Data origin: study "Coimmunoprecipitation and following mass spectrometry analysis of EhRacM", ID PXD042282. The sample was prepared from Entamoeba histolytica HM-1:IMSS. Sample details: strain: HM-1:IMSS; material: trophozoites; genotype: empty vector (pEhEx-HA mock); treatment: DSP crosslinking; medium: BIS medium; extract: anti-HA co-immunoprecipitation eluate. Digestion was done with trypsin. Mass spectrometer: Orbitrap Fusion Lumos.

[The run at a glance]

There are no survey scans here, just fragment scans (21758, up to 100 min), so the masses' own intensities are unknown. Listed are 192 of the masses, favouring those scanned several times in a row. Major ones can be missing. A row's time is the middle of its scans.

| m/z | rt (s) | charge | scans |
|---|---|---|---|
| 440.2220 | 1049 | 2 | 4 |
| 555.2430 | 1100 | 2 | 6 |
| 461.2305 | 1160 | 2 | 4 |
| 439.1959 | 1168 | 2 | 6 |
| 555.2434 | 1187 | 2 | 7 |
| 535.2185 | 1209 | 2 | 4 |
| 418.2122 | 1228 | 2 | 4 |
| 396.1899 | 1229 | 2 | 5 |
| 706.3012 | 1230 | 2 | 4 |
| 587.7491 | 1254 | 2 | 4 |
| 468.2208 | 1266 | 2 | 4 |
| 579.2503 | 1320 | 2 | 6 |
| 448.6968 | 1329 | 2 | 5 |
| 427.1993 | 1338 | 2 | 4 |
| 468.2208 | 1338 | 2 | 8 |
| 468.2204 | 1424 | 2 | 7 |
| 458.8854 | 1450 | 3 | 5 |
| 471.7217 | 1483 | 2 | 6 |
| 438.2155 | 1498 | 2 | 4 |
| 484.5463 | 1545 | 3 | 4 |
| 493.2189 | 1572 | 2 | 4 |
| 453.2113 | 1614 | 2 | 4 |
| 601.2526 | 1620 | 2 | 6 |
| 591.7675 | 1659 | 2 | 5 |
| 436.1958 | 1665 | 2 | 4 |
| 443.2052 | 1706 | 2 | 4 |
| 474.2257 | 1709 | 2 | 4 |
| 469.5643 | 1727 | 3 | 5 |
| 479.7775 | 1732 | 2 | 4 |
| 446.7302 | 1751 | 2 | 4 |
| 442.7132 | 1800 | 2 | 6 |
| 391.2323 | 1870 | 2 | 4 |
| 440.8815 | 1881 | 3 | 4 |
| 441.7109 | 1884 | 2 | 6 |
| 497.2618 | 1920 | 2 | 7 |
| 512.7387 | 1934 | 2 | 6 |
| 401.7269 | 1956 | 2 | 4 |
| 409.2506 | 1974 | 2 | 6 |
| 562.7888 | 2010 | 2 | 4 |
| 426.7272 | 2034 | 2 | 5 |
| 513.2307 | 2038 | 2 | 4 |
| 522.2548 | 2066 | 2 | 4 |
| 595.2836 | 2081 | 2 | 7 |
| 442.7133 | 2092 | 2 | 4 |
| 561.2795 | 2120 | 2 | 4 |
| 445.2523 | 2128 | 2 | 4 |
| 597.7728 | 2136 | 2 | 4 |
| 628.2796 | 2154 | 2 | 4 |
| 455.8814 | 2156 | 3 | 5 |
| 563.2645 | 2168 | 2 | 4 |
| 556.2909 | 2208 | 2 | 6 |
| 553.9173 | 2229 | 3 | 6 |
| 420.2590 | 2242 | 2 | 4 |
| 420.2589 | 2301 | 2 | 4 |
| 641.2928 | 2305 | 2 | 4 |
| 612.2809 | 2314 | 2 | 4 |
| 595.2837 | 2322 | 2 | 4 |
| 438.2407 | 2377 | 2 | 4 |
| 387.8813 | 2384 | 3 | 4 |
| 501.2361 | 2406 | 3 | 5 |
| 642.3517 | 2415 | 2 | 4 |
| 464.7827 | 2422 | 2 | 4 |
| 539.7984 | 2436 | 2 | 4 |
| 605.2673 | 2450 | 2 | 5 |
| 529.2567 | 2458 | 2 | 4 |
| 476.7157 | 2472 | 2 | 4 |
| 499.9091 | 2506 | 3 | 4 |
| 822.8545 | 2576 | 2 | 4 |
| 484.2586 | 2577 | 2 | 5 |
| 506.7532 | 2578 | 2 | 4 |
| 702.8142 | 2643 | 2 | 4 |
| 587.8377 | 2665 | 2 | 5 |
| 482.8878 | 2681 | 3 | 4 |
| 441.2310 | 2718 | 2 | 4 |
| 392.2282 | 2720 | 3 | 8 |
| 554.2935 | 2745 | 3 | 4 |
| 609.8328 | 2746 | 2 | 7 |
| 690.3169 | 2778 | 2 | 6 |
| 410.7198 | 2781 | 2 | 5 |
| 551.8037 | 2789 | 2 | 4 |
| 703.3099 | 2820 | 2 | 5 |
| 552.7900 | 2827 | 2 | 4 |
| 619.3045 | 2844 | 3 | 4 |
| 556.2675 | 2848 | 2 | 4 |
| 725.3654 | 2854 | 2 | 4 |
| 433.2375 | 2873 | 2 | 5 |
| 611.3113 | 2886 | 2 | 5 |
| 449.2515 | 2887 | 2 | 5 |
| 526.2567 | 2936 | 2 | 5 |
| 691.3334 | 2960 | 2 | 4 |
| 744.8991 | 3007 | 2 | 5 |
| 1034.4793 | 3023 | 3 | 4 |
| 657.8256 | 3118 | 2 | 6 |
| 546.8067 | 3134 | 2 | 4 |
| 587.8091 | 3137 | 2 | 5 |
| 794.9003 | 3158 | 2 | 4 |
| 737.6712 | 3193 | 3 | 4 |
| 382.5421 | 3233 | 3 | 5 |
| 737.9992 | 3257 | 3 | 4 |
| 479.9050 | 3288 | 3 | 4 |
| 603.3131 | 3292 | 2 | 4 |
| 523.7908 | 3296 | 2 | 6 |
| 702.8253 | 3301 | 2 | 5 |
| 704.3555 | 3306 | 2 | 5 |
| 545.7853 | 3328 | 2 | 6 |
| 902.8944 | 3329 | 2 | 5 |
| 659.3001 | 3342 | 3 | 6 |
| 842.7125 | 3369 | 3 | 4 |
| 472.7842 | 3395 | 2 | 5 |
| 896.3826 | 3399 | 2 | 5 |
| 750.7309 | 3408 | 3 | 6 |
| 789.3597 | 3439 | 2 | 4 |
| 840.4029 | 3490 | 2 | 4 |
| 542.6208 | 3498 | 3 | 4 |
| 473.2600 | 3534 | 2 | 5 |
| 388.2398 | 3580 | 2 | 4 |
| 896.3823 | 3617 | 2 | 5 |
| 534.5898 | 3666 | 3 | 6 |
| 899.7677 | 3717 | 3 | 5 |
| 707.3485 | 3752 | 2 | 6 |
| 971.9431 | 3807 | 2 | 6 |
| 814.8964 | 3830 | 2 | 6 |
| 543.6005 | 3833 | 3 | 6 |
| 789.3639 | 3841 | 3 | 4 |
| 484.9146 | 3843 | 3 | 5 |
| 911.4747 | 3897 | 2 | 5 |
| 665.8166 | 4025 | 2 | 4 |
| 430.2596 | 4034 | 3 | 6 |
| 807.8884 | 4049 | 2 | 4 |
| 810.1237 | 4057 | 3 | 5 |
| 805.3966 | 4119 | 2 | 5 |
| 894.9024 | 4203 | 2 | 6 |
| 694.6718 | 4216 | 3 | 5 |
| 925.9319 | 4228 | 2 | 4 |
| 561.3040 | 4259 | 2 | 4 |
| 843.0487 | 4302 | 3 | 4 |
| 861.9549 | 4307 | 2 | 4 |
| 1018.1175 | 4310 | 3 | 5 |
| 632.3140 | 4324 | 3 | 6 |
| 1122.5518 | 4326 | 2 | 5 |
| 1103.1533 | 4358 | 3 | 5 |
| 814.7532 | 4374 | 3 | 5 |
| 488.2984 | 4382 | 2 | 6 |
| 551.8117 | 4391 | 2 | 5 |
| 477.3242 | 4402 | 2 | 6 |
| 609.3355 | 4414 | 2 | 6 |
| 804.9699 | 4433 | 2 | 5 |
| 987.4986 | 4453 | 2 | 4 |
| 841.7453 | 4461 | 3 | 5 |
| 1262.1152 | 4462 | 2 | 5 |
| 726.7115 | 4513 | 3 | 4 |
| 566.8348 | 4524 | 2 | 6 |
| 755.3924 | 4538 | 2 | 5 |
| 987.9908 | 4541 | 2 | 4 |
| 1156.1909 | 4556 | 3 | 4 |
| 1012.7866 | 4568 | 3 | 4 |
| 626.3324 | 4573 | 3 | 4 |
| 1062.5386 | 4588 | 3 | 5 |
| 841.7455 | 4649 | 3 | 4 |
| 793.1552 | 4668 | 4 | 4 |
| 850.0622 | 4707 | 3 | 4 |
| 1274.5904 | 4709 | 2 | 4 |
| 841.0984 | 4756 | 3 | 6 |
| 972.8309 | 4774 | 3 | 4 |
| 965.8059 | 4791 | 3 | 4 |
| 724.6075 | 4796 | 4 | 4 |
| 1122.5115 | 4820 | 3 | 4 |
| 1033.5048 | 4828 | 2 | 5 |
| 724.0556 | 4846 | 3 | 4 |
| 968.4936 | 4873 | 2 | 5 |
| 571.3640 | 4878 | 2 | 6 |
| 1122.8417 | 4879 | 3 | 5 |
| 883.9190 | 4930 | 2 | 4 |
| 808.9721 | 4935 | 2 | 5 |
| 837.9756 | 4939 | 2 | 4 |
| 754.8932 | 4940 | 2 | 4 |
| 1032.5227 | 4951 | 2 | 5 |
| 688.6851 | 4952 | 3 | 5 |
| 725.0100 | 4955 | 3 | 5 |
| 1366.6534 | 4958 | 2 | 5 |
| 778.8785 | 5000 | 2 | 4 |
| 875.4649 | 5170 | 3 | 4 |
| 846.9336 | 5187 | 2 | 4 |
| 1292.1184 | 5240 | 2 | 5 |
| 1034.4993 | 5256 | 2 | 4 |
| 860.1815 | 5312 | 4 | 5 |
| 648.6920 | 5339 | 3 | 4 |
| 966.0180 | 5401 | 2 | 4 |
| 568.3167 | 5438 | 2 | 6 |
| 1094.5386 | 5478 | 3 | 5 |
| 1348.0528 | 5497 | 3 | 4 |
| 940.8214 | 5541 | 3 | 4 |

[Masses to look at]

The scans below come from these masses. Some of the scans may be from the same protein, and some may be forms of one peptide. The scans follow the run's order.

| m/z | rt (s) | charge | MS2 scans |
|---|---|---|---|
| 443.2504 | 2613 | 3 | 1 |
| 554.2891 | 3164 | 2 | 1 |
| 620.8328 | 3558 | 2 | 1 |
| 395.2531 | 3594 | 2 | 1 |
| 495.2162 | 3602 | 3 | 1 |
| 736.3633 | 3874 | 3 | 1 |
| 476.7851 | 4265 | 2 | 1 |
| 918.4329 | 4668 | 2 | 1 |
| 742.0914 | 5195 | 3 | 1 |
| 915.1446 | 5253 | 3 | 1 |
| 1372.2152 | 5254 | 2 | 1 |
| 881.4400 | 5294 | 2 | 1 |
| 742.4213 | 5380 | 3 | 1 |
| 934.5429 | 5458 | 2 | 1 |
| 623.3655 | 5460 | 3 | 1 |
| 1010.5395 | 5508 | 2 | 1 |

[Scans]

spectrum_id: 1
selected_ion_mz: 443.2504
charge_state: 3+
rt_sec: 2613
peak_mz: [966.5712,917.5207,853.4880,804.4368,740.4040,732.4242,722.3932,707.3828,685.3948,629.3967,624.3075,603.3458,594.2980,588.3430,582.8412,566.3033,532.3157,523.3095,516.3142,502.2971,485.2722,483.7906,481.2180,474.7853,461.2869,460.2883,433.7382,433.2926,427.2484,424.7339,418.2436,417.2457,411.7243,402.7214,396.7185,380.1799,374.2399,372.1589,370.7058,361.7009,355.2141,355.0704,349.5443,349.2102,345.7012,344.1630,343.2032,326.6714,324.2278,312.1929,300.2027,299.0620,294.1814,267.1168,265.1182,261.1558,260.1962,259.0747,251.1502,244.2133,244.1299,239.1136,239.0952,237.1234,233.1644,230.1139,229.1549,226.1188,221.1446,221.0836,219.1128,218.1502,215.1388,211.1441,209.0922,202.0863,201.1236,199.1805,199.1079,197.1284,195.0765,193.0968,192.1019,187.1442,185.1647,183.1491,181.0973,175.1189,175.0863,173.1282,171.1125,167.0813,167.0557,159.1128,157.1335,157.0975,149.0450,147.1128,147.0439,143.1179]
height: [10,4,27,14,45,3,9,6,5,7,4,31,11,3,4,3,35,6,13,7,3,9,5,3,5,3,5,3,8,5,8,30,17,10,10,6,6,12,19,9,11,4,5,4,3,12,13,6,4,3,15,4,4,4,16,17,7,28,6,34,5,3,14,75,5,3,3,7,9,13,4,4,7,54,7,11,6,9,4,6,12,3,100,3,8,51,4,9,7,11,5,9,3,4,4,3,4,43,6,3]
Peak assignments: 147.11 y1, 260.20 y2, 374.24 y3, 502.30 y4, 603.35 y5, 740.40 y6, 370.71 y6^2+, 853.49 y7, 427.25 y7^2+, 966.57 y8, 483.79 y8^2+, 532.32 y9^2+, 355.21 y9^3+, 582.84 y10^2+, 265.12 b2, 588.34 b5, 485.27 y4-17, 722.39 y6-18, 361.70 y6-18^2+, 418.24 y7-18^2+, 474.79 y8-18^2+, 523.31 y9-18^2+, 344.16 b3-18, 707.38 b6-18, 237.12 a2, 294.18 internal TPL-18, 312.19 internal TPL, 324.23 internal PLI, 461.29 internal PLIH, 481.22 internal HTQN
Rank 1: YTPLIHTQNIK (confidence 99%)

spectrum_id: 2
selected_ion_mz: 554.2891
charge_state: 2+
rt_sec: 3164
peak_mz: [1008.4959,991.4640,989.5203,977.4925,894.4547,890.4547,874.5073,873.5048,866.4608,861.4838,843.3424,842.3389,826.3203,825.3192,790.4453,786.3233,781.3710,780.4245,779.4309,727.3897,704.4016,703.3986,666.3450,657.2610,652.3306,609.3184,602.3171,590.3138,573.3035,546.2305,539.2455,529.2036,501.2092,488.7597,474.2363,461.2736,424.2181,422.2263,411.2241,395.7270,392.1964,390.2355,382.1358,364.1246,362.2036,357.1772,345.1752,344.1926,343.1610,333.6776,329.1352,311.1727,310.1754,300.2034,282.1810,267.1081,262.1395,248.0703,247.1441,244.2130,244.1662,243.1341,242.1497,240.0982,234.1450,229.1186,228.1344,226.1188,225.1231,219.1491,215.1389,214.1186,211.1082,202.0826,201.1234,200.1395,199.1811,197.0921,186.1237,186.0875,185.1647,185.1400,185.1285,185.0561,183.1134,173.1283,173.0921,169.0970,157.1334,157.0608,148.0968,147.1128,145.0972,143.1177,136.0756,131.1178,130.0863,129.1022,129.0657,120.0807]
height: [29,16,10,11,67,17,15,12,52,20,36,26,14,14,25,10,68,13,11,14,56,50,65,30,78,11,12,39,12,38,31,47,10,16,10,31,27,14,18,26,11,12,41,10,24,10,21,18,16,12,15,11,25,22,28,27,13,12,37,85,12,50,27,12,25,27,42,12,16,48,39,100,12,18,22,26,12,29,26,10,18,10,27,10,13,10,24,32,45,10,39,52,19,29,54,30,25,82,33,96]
Peak assignments: 147.11 y1, 310.18 y2, 424.22 y3, 539.25 y4, 652.33 y5, 781.37 y6, 894.45 y7, 1008.50 y8, 214.12 b2, 129.10 y1-18, 130.09 y1-17, 991.46 y8-17, 197.09 b2-17, 666.35 b6-18, 186.12 a2, 343.16 internal LDN, 357.18 internal NLE, 136.08 Imm-Y
Rank 1: VNLELDNYK (confidence 99%)
Likely co-fragmented peptide: HEDFQQGILEVQSK, 3+, precursor 553.28. Ions: 234.15 y2, 267.11 b2, 362.20 y3, 382.14 b3, 461.27 y4, 529.20 b4, 590.31 y5, 657.26 b5, 703.40 y6, 842.34 b7, 873.50 y8

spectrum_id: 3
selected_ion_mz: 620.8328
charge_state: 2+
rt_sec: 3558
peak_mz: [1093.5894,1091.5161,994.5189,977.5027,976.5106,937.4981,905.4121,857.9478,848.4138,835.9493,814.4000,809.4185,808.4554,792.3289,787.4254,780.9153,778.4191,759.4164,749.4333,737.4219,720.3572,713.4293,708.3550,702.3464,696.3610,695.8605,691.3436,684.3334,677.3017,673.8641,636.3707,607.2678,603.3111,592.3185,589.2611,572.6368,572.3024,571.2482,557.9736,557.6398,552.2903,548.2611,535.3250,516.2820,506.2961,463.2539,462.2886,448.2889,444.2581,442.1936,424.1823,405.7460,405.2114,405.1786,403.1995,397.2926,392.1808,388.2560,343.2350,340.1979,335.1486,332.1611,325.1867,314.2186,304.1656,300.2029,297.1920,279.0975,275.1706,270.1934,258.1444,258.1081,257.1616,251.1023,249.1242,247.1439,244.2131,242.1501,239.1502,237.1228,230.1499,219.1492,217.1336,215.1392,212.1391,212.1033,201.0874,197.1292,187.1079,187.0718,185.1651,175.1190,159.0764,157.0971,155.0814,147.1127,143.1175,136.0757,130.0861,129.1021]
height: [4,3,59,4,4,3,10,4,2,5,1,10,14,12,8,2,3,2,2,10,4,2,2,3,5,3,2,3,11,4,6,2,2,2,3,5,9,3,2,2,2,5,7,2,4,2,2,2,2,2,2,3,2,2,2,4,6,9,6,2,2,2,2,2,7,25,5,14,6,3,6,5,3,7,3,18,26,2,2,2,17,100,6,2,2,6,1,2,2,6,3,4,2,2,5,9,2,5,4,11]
Peak assignments: 147.11 y1, 275.17 y2, 388.26 y3, 535.33 y4, 636.37 y5, 737.42 y6, 808.46 y7, 937.50 y8, 994.52 y9, 1093.59 y10, 247.14 b2, 304.17 b3, 129.10 y1-18, 130.09 y1-17, 257.16 y2-18, 258.14 y2-17, 976.51 y9-18, 219.15 a2, 157.10 internal VG, 159.08 internal GE-28, 187.07 internal GE, 201.09 internal EA, 242.15 internal LQ, 249.12 internal TF, 258.11 internal GEA, 463.25 internal TTFL
Rank 1: FVGEATTFLQK (confidence 99%)

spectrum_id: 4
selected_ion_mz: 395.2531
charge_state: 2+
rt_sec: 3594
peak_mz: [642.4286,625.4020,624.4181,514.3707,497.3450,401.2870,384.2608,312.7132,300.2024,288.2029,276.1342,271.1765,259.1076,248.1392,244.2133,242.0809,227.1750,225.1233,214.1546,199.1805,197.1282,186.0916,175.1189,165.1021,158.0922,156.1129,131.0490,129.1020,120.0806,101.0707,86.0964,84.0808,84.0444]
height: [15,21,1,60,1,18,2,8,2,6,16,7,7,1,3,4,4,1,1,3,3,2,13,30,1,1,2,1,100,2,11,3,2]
Peak assignments: 175.12 y1, 288.20 y2, 401.29 y3, 514.37 y4, 642.43 y6, 276.13 b3, 158.09 y1-17, 271.18 y2-17, 384.26 y3-17, 497.35 y4-17, 625.40 y6-17, 248.14 a3, 199.18 internal LI-28, 227.18 internal LI, 86.10 Imm-L/I, 120.08 Imm-F
Rank 1: FGALIIR (confidence 99%)

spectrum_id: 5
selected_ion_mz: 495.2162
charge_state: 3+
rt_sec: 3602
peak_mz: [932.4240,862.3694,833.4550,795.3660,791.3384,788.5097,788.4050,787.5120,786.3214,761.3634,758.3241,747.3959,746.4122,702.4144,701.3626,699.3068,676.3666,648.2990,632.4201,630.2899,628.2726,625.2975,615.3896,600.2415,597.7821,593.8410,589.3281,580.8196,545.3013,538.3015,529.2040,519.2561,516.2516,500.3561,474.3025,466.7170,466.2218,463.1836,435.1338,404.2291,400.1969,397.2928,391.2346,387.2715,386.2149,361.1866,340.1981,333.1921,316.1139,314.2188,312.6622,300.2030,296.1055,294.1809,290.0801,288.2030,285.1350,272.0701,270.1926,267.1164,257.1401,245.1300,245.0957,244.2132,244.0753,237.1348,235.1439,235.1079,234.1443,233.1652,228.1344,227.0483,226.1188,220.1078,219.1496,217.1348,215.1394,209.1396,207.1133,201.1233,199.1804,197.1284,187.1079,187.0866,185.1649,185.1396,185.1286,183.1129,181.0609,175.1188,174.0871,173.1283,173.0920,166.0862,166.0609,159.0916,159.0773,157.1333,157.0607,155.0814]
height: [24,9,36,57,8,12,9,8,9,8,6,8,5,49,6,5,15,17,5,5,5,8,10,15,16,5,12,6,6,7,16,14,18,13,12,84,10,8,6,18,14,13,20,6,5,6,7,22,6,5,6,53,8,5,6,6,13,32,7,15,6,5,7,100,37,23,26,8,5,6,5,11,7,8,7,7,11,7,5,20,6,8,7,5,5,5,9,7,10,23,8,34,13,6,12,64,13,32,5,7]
Peak assignments: 333.19 y2, 404.23 y3, 519.26 y4, 648.30 y5, 795.37 y6, 932.42 y7, 466.72 y7^2+, 516.25 y8^2+, 597.78 y9^2+, 290.08 b2, 630.29 y5-18, 272.07 b2-18, 435.13 b3-18, 316.11 internal EDA, 400.20 internal YVH, 463.18 internal FEDA, 529.20 internal HFED, 159.09 Imm-W
Rank 1: EC[Carbamidomethyl]YVHFEDAWK (confidence 99%)

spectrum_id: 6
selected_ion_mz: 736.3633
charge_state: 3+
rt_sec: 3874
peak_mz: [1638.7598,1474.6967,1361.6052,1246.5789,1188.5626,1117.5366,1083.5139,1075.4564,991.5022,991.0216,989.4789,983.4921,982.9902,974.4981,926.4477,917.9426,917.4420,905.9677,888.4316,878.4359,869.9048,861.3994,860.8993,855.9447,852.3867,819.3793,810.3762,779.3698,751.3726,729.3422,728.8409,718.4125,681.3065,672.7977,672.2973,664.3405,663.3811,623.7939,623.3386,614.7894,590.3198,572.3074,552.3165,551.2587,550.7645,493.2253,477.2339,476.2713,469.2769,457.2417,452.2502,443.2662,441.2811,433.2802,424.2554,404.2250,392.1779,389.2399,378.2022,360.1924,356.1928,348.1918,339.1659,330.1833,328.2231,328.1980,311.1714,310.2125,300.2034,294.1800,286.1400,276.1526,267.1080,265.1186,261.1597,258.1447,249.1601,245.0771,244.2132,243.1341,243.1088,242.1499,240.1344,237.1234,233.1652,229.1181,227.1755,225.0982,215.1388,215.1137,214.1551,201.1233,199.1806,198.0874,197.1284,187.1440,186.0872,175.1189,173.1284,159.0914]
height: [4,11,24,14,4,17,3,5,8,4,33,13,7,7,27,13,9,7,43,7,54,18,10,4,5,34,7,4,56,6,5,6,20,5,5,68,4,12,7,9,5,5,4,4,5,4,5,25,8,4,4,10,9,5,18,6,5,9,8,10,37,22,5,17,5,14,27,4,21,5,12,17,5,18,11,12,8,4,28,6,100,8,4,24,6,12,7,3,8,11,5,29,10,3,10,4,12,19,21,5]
Peak assignments: 175.12 y1, 404.23 y3, 664.34 y5, 751.37 y6, 888.43 y7, 989.48 y8, 1117.54 y9, 1246.58 y10, 623.79 y10^2+, 1361.61 y11, 681.31 y11^2+, 1474.70 y12, 819.38 y13^2+, 869.90 y14^2+, 926.45 y15^2+, 982.99 y16^2+, 243.11 b3, 356.19 b4, 469.28 b5, 550.76 y9-17^2+, 614.79 y10-18^2+, 672.30 y11-18^2+, 672.80 y11-17^2+, 728.84 y12-18^2+, 729.34 y12-17^2+, 810.38 y13-18^2+, 860.90 y14-18^2+, 861.40 y14-17^2+, 917.44 y15-18^2+, 225.10 b3-18, 339.17 b4-17, 452.25 b5-17, 552.32 b6-18, 215.11 a3, 328.20 a4, 441.28 a5, 186.09 internal GQ, 187.14 internal LT-28, 197.13 internal LT-18, 199.18 internal LL-28, 201.12 internal LD-28, 214.16 internal QL-28, 215.14 internal LT, 227.18 internal LL, 229.12 internal LD, 237.12 internal TY-28, 242.15 internal QL, 245.08 internal DE, 265.12 internal TY, 310.21 internal LLT-18, 328.22 internal LLT, 360.19 internal LTY-18, 378.20 internal LTY, 493.23 internal TYLD, 917.94 y15-18^2+ 13C, 983.49 y16^2+ 13C
Rank 1: GGQLLTYLDEQTHSPYQTR (confidence 99%)

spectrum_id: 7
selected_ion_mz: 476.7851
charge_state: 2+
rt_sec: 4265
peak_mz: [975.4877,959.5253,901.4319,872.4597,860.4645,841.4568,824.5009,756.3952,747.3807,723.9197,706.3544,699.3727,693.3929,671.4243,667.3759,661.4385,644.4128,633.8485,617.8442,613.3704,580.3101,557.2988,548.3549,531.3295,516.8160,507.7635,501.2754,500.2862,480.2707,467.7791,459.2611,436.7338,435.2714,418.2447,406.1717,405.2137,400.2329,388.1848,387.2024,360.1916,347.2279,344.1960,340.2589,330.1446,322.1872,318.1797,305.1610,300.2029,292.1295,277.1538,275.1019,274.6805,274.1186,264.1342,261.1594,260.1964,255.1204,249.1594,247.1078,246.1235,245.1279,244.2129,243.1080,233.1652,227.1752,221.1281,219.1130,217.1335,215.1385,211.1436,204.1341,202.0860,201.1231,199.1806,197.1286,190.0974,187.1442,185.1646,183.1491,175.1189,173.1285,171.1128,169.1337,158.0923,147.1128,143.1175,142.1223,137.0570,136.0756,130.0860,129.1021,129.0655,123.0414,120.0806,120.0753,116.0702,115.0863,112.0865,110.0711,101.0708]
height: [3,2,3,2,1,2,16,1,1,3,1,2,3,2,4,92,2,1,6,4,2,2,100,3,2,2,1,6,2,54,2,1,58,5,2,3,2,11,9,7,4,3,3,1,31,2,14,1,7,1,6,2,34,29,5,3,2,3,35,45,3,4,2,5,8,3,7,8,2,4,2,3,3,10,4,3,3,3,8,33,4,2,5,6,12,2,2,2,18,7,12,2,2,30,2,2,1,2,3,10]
Peak assignments: 175.12 y1, 322.19 y2, 435.27 y3, 548.35 y4, 274.68 y4^2+, 661.44 y5, 824.50 y6, 292.13 b2, 405.21 b3, 158.09 y1-17, 305.16 y2-17, 418.24 y3-17, 531.33 y4-17, 644.41 y5-17, 274.12 b2-18, 275.10 b2-17, 387.20 b3-18, 388.18 b3-17, 500.29 b4-18, 501.28 b4-17, 613.37 b5-18, 101.07 a1, 264.13 a2, 467.78 prec-18^2+, 199.18 internal IL-28, 227.18 internal IL, 233.17 internal LF-28, 249.16 internal YI-28, 261.16 internal LF, 277.15 internal YI, 340.26 internal ILL, 112.09 Imm-R-17, 120.08 Imm-F, 136.08 Imm-Y
Rank 1: QYILLFR (confidence 99%)

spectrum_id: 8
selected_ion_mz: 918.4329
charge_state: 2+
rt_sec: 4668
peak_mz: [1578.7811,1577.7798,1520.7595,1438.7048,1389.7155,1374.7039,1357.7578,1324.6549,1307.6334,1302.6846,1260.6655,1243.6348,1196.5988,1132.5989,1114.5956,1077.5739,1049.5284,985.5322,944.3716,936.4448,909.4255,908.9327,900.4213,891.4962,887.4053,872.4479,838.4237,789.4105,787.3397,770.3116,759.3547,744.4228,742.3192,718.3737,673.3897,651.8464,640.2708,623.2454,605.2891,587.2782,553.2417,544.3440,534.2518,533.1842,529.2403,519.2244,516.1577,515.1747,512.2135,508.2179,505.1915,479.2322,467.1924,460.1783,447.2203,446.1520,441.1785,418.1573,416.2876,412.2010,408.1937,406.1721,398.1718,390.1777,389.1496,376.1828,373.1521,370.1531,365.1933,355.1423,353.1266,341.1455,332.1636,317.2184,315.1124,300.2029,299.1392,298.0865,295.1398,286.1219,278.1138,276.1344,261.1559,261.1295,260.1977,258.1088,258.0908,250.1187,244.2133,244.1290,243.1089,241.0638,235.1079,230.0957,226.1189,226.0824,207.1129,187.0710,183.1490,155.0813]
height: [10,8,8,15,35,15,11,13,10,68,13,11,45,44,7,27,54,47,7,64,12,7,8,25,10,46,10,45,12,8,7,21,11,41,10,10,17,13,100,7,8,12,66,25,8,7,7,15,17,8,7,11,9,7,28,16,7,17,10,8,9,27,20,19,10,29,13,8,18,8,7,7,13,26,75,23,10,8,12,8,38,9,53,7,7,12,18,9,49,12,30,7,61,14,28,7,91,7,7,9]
Peak assignments: 261.16 y2, 376.18 y3, 447.22 y4, 534.25 y5, 605.29 y6, 718.37 y7, 789.41 y8, 936.44 y9, 1049.53 y10, 1196.60 y11, 1324.65 y12, 1438.70 y13, 235.11 b2, 398.17 b3, 512.21 b4, 640.27 b5, 787.34 b6, 900.42 b7, 244.13 y2-17, 587.28 y6-18, 872.45 y9-64, 985.53 y10-64, 1132.60 y11-64, 1260.67 y12-64, 1307.63 y12-17, 1374.70 y13-64, 623.25 b5-17, 770.31 b6-17, 207.11 a2, 909.43 prec-18^2+, 187.07 internal AD, 243.11 internal NQ, 250.12 internal YN-28, 276.13 internal QF, 278.11 internal YN, 332.16 internal IM[Oxidation]A, 390.18 internal NQF, 406.17 internal YNQ, 408.19 internal FIM[Oxidation], 441.18 internal YYN, 479.23 internal FIM[Oxidation]A, 553.24 internal YNQF
Rank 1: AYYNQFIM[Oxidation]AIASADNK (confidence 99%)
Likely co-fragmented peptide: C[Carbamidomethyl]PGMSPQWFAEQVGIK, 2+, precursor 917.93. Ions: 258.09 b2, 260.20 y2, 315.11 b3, 317.22 y3, 416.29 y4, 446.15 b4, 533.18 b5, 544.34 y5, 673.39 y6, 744.42 y7, 891.50 y8, 944.37 b8, 1077.57 y9, 1302.68 y11, 1389.72 y12, 1520.76 y13, 1577.78 y14

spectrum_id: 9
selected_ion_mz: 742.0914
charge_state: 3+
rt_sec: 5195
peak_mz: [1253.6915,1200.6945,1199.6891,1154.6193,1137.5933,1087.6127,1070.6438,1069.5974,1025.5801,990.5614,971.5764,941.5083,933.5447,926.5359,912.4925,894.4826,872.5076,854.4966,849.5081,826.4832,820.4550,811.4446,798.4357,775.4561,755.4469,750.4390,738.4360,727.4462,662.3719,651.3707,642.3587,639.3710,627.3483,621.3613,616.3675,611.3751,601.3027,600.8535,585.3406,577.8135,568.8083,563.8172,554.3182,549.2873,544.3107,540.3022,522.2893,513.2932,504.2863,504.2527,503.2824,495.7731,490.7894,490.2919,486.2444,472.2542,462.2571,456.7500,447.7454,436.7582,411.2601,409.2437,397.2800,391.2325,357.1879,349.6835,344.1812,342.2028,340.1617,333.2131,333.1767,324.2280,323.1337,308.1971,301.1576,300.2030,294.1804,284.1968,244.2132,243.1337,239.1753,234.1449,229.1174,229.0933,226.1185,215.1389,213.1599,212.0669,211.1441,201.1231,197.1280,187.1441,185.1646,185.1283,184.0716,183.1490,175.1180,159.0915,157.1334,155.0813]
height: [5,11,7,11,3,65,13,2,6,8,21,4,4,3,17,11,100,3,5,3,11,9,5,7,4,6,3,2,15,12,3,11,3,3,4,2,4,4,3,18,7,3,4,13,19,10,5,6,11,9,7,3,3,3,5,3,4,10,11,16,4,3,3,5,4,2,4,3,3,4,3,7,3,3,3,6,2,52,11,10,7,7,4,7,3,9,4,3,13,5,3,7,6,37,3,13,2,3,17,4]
Peak assignments: 234.14 y2, 333.21 y3, 462.26 y4, 549.29 y5, 662.37 y6, 775.46 y7, 872.51 y8, 436.76 y8^2+, 971.58 y9, 1070.64 y10, 1199.69 y11, 229.09 b2, 357.19 b3, 504.25 b4, 601.30 b5, 301.16 b5^2+, 349.68 b6^2+, 811.44 b7, 912.49 b8, 456.75 b8^2+, 1025.58 b9, 513.29 b9^2+, 1154.62 b10, 577.81 b10^2+, 1253.69 b11, 627.35 b11^2+, 854.50 y8-18, 755.45 y14-17^2+, 212.07 b2-17, 340.16 b3-17, 486.24 b4-18, 894.48 b8-18, 447.75 b8-18^2+, 504.29 b9-18^2+, 1137.59 b10-17, 568.81 b10-18^2+, 183.15 internal PL-28, 187.14 internal LT-28, 197.13 internal VP, 201.12 internal LS, 211.14 internal PL, 215.14 internal LT, 229.12 internal EV, 243.13 internal LE, 308.20 internal PPL, 324.23 internal PLL, 342.20 internal LEV, 344.18 internal TLE, 409.24 internal PPLT, 411.26 internal PLLS, 540.30 internal PLLSE, 554.32 internal PLTLE, 639.37 internal PLLSEV, 651.37 internal PPLTLE
Rank 1: NNKFPPLTLEVVPLLSEVSK (confidence 99%)

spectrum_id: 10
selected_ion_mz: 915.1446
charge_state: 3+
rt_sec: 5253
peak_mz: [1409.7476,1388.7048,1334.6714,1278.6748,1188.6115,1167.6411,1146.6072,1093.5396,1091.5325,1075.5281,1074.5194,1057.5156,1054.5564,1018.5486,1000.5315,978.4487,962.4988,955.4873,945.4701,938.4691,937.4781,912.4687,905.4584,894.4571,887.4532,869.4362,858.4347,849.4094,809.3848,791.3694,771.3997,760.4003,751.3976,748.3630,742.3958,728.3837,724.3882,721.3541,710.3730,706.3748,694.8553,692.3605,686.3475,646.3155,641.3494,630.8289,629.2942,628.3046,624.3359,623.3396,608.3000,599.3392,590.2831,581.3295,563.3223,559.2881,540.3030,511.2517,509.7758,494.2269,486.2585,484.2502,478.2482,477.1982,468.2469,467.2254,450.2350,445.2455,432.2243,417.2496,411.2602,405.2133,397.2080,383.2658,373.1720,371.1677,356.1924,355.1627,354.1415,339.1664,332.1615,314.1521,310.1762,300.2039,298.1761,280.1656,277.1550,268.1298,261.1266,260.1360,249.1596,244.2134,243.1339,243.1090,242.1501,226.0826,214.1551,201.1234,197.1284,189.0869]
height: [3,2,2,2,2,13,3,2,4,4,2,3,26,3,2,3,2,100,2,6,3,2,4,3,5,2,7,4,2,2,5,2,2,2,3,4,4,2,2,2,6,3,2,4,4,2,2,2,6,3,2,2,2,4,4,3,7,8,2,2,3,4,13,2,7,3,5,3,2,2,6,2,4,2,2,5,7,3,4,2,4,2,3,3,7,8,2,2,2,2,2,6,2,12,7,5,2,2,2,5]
Peak assignments: 310.18 y2, 397.21 y3, 511.25 y4, 624.34 y5, 771.40 y6, 858.43 y7, 955.49 y8, 478.25 y8^2+, 1054.56 y9, 1167.64 y10, 1409.75 y12, 189.09 b2, 373.17 b4, 486.26 b5, 599.34 b6, 728.38 b7, 1093.54 b10, 494.23 y4-17, 937.48 y8-18, 938.47 y8-17, 1278.67 y11-17, 760.40 y13-18^2+, 268.13 b3-18, 355.16 b4-18, 468.25 b5-18, 581.33 b6-18, 710.37 b7-18, 912.47 b9-18, 1075.53 b10-18, 1188.61 b11-18, 197.13 internal VP, 201.12 internal SL, 214.16 internal LQ-28, 242.15 internal LQ, 243.11 internal QN, 243.13 internal LE, 249.16 internal YL-28, 277.16 internal YL, 280.17 internal PSL-18, 298.18 internal PSL, 314.15 internal PSF-18, 332.16 internal PSF, 356.19 internal LQN, 371.17 internal QNQ, 405.21 internal YLQ, 411.26 internal PSLL, 445.25 internal PSFL, 484.25 internal LQNQ, 540.30 internal PSLLE, 559.29 internal PSFLN, 641.35 internal PSLLET, 646.32 internal PSFLNS
Rank 1: STPSLLETTYLQNQLVPSFLNSYK (confidence 99%)

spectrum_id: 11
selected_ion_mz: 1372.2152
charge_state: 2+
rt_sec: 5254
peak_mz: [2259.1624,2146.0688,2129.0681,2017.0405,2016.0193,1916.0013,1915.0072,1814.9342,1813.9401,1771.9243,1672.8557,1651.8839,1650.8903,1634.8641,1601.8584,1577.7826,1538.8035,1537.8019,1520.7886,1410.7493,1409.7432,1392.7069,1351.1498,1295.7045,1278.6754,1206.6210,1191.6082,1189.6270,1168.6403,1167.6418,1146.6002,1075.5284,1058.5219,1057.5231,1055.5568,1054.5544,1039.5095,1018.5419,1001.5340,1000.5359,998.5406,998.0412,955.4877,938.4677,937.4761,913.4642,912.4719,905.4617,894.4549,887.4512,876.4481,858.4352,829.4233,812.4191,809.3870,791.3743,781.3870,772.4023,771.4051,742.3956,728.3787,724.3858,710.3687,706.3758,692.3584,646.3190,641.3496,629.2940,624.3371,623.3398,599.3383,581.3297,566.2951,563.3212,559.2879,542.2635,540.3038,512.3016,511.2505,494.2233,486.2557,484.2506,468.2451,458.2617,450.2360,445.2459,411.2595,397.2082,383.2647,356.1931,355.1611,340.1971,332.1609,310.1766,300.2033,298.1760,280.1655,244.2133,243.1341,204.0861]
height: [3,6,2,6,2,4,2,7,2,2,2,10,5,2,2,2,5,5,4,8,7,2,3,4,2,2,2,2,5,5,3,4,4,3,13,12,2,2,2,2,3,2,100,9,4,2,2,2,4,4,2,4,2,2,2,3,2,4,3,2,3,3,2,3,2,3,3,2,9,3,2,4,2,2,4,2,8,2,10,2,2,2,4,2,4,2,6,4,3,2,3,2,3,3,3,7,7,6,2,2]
The same neutral mass as scan 10, in a different charge state and at about the same time. Shared peaks include that scan's y4, y5, y6, y7, y8, y9, y10 and y12.
Peak assignments: 310.18 y2, 397.21 y3, 511.25 y4, 624.34 y5, 771.41 y6, 858.44 y7, 955.49 y8, 1054.55 y9, 1167.64 y10, 1295.70 y11, 1409.74 y12, 1537.80 y13, 1650.89 y14, 1813.94 y15, 1915.01 y16, 2016.02 y17, 486.26 b5, 599.34 b6, 728.38 b7, 829.42 b8, 1206.62 b11, 494.22 y4-17, 937.48 y8-18, 938.47 y8-17, 1278.68 y11-17, 1392.71 y12-17, 1520.79 y13-17, 355.16 b4-18, 468.25 b5-18, 581.33 b6-18, 710.37 b7-18, 912.47 b9-18, 1075.53 b10-18, 1672.86 b15-17, 1771.92 b16-17, 458.26 a5, 243.13 internal LE, 280.17 internal PSL-18, 298.18 internal PSL, 332.16 internal PSF, 356.19 internal LQN, 411.26 internal PSLL, 445.25 internal PSFL, 484.25 internal LQNQ, 540.30 internal PSLLE, 559.29 internal PSFLN, 641.35 internal PSLLET, 646.32 internal PSFLNS, 1055.56 y9 13C, 1168.64 y10 13C, 1410.75 y12 13C, 1538.80 y13 13C
Rank 1: STPSLLETTYLQNQLVPSFLNSYK (confidence 99%)

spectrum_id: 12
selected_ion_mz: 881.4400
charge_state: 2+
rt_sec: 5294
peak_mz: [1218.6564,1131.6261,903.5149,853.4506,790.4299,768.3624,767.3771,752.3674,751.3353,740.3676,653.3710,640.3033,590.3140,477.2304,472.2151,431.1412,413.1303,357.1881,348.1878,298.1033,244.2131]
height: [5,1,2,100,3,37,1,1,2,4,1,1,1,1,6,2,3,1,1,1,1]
Peak assignments: 348.19 y3, 477.23 y4, 590.31 y5, 790.43 y7, 903.51 y8, 1131.63 y10, 1218.66 y11, 431.14 b4, 298.10 b3-18, 413.13 b4-18
Rank 1: EGEDISDLISLIESNK (confidence 90%)

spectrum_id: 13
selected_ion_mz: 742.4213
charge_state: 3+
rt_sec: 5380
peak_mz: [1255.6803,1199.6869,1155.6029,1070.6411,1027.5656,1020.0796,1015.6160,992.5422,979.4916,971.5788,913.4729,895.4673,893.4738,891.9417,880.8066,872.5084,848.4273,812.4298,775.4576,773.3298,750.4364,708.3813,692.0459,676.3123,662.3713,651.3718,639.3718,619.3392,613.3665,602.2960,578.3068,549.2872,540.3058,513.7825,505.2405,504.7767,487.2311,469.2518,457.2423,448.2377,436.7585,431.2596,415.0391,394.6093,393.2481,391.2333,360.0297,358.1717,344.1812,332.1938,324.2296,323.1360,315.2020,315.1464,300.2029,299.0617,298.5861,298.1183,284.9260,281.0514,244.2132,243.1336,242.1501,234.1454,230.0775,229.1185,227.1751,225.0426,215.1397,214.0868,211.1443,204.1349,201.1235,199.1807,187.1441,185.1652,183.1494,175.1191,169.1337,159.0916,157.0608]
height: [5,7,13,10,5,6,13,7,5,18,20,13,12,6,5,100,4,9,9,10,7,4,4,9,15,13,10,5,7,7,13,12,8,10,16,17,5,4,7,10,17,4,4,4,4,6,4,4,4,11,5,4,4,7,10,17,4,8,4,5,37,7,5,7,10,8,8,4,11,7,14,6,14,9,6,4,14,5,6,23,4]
Relative to scan 9, the neutral mass is about 0.99 Da heavier. Shared peaks include that scan's y5, y6, y7, y8, y8^2+, y9, y10 and y11. Moved by the same mass: scan 9's b2 to 230.08, b3 to 358.17, b4 to 505.24, b5 to 602.30, b7 to 812.43.
Peak assignments: 234.15 y2, 549.29 y5, 662.37 y6, 775.46 y7, 872.51 y8, 436.76 y8^2+, 971.58 y9, 1070.64 y10, 1199.69 y11, 230.08 b2, 358.17 b3, 505.24 b4, 602.30 b5, 812.43 b7, 913.47 b8, 457.24 b8^2+, 513.78 b9^2+, 1155.60 b10, 578.31 b10^2+, 315.20 y3-18, 487.23 b4-18, 895.47 b8-18, 448.24 b8-18^2+, 504.78 b9-18^2+, 183.15 internal PL-28, 187.14 internal LT-28, 199.18 internal LL-28, 201.12 internal LS, 211.14 internal PL, 215.14 internal LT, 227.18 internal LL, 229.12 internal EV, 243.13 internal LE, 324.23 internal PLL, 344.18 internal TLE, 540.31 internal PLLSE, 639.37 internal PLLSEV, 651.37 internal PPLTLE
Rank 1: N[Deamidated]NKFPPLTLEVVPLLSEVSK (confidence 60%); alternatively NN[Deamidated]KFPPLTLEVVPLLSEVSK (confidence 35%)
The fragments leave the site open.

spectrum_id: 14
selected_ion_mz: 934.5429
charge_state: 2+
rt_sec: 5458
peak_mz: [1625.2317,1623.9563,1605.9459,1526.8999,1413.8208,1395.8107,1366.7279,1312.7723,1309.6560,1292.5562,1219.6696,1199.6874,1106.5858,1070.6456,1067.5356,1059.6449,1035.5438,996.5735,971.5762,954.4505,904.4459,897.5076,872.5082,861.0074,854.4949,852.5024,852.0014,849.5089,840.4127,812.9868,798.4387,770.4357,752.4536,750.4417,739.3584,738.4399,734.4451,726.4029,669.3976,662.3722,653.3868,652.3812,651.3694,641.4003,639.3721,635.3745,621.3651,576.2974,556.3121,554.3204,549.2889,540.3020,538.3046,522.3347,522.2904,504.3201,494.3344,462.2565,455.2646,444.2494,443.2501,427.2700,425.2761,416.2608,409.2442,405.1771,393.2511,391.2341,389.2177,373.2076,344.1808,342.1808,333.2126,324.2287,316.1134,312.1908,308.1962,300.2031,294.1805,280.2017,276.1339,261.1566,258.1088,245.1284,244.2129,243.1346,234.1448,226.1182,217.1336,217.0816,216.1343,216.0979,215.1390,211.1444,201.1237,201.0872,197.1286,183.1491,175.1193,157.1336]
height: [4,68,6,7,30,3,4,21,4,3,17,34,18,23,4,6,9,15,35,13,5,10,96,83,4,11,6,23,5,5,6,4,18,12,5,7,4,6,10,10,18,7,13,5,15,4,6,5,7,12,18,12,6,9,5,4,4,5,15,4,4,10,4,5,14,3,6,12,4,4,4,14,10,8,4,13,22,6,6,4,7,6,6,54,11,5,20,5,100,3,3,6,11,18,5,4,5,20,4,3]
Compared with scan 9, the neutral mass is about 356.18 Da lighter. The peaks in common include scan 9's y3, y4, y5, y6, y8, y9, y10 and y11. Moved by the same mass: scan 9's b5 to 245.13 (b2 here), b7 to 455.26 (b4 here), b8 to 556.31 (b5 here), b9 to 669.40 (b6 here), b10 to 798.44 (b7 here).
Peak assignments: 234.14 y2, 333.21 y3, 462.26 y4, 549.29 y5, 662.37 y6, 872.51 y8, 971.58 y9, 1070.65 y10, 1199.69 y11, 1312.77 y12, 1413.82 y13, 1526.90 y14, 1623.96 y15, 861.01 y16^2+, 245.13 b2, 342.18 b3, 455.26 b4, 556.31 b5, 669.40 b6, 798.44 b7, 897.51 b8, 996.57 b9, 216.13 y2-18, 444.25 y4-18, 854.49 y8-18, 1395.81 y13-18, 1605.95 y15-18, 852.00 y16-18^2+, 852.50 y16-17^2+, 538.30 b5-18, 217.13 a2, 427.27 a4, 641.40 a6, 183.15 internal PL-28, 197.13 internal VP, 201.12 internal LS, 211.14 internal PL, 215.14 internal LT, 217.08 internal SE, 243.13 internal LE, 294.18 internal PLT-18, 308.20 internal PPL, 312.19 internal PLT, 324.23 internal PLL, 344.18 internal TLE, 409.24 internal PPLT, 425.28 internal PLTL, 443.25 internal TLEV, 540.30 internal PLLSE, 554.32 internal PLTLE, 639.37 internal PLLSEV, 651.37 internal PPLTLE, 653.39 internal PLTLEV
Rank 1: FPPLTLEVVPLLSEVSK (confidence 99%)

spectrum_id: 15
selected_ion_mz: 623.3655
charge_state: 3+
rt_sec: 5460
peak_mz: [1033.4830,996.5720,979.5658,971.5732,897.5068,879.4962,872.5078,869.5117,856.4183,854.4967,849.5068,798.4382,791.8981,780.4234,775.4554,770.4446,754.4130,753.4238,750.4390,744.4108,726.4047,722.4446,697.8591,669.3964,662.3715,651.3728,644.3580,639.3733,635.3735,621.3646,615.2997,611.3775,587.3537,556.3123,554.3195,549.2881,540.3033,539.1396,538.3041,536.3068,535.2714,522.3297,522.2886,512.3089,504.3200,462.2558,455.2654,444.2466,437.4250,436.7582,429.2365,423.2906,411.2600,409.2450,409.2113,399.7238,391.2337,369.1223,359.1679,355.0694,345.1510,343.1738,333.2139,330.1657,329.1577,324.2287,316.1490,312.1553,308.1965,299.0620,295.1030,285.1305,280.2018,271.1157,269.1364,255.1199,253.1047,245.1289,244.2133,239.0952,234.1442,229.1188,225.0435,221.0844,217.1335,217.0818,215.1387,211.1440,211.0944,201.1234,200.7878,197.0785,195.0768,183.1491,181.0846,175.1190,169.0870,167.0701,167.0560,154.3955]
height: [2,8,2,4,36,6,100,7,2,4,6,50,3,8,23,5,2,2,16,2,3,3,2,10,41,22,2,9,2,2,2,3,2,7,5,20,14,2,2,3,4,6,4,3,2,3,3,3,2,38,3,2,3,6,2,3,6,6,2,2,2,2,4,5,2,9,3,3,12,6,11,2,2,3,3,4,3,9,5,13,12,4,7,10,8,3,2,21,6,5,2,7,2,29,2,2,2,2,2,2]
Same neutral mass as scan 14, in a different charge state and at about the same time. Shared peaks include that scan's b9, y2, y3, y4, y5, y6, y8 and y9.
Peak assignments: 234.14 y2, 333.21 y3, 462.26 y4, 549.29 y5, 662.37 y6, 775.46 y7, 872.51 y8, 436.76 y8^2+, 971.57 y9, 245.13 b2, 455.27 b4, 556.31 b5, 669.40 b6, 798.44 b7, 897.51 b8, 996.57 b9, 444.25 y4-18, 644.36 y6-18, 854.50 y8-18, 538.30 b5-18, 780.42 b7-18, 879.50 b8-18, 217.13 a2, 770.44 a7, 869.51 a8, 183.15 internal PL-28, 201.12 internal LS, 211.14 internal PL, 215.14 internal LT, 217.08 internal SE, 229.12 internal EV, 308.20 internal PPL, 312.16 internal LSE-18, 316.15 internal SEV, 324.23 internal PLL, 330.17 internal LSE, 409.25 internal PPLT, 411.26 internal PLLS, 429.24 internal LSEV, 522.33 internal PPLTL, 540.30 internal PLLSE, 554.32 internal PLTLE, 639.37 internal PLLSEV, 651.37 internal PPLTLE
Rank 1: FPPLTLEVVPLLSEVSK (confidence 99%)

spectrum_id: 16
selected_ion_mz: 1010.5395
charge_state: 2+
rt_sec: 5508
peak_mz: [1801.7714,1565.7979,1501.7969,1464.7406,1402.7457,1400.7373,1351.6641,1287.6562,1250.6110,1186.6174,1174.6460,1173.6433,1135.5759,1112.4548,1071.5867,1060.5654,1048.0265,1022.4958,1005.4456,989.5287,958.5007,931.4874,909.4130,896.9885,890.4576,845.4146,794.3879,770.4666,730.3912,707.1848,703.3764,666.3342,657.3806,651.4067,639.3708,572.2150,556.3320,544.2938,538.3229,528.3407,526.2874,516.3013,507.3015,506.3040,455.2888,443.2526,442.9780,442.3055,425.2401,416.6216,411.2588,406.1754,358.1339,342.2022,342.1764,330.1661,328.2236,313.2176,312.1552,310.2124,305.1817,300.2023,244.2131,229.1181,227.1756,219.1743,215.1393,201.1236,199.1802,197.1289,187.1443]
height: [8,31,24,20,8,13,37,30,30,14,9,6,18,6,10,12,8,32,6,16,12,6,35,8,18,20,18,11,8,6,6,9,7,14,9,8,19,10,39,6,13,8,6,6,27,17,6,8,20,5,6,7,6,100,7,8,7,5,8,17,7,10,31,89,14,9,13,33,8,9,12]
Peak assignments: 506.30 y4, 666.33 y5, 794.39 y6, 909.41 y7, 1022.50 y8, 1135.58 y9, 1250.61 y10, 1351.66 y11, 1464.74 y12, 1565.80 y13, 229.12 b2, 342.20 b3, 455.29 b4, 556.33 b5, 770.47 b7, 442.31 y4-64, 730.39 y6-64, 845.41 y7-64, 958.50 y8-64, 1071.59 y9-64, 1186.62 y10-64, 1287.66 y11-64, 1400.74 y12-64, 1501.80 y13-64, 538.32 b5-18, 651.41 b6-18, 201.12 a2, 528.34 a5, 187.14 internal IT-28, 197.13 internal IT-18, 199.18 internal II-28, 215.14 internal IT, 227.18 internal II, 310.21 internal IIT-18, 312.16 internal LTD-18, 328.22 internal IIT, 330.17 internal LTD, 443.25 internal LTDI
Rank 1: DIIITLTDIIDQC[Carbamidomethyl]M[Oxidation]LVK (confidence 99%)

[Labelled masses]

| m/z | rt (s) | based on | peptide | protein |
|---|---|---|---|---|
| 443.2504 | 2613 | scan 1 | YTPLIHTQNIK | Tubulin interacting protein, putative (C4LVM1) |
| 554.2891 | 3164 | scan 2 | VNLELDNYK | Tubulin interacting protein, putative (C4LVM1) |
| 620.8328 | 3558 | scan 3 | FVGEATTFLQK | Tubulin interacting protein, putative (C4LVM1) |
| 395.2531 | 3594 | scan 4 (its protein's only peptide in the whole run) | FGALIIR | trf1 (rests on one peptide) |
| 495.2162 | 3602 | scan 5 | EC[Carbamidomethyl]YVHFEDAWK | Tubulin interacting protein, putative (C4LVM1) |
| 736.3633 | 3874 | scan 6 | GGQLLTYLDEQTHSPYQTR | Tubulin interacting protein, putative (C4LVM1) |
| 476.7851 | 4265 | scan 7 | QYILLFR | Tubulin interacting protein, putative (C4LVM1) |
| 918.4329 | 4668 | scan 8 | AYYNQFIM[Oxidation]AIASADNK | Tubulin interacting protein, putative (C4LVM1) |
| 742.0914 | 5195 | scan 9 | NNKFPPLTLEVVPLLSEVSK | Tubulin interacting protein, putative (C4LVM1) |
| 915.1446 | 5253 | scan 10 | STPSLLETTYLQNQLVPSFLNSYK | Tubulin interacting protein, putative (C4LVM1) |
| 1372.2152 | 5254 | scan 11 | STPSLLETTYLQNQLVPSFLNSYK | Tubulin interacting protein, putative (C4LVM1) |
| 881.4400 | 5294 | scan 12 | EGEDISDLISLIESNK | Tubulin interacting protein, putative (C4LVM1) |
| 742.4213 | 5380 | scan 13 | N[Deamidated]NKFPPLTLEVVPLLSEVSK (site uncertain) | Tubulin interacting protein, putative (C4LVM1) |
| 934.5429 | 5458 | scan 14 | FPPLTLEVVPLLSEVSK | Tubulin interacting protein, putative (C4LVM1) |
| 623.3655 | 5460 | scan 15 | FPPLTLEVVPLLSEVSK | Tubulin interacting protein, putative (C4LVM1) |
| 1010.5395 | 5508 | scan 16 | DIIITLTDIIDQC[Carbamidomethyl]M[Oxidation]LVK | Tubulin interacting protein, putative (C4LVM1) |

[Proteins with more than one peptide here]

- Scans 1, 2, 3, 5, 6, 7, 8, 9, 10, 11, 12, 13, 14, 15 and 16: 12 peptides of Tubulin interacting protein, putative (EHI_103790, C4LVM1). These scans cover residues 90-109, 173-208, 249-272, 277-303, 336-353, 502-512 and 595-619 of its 648 residues.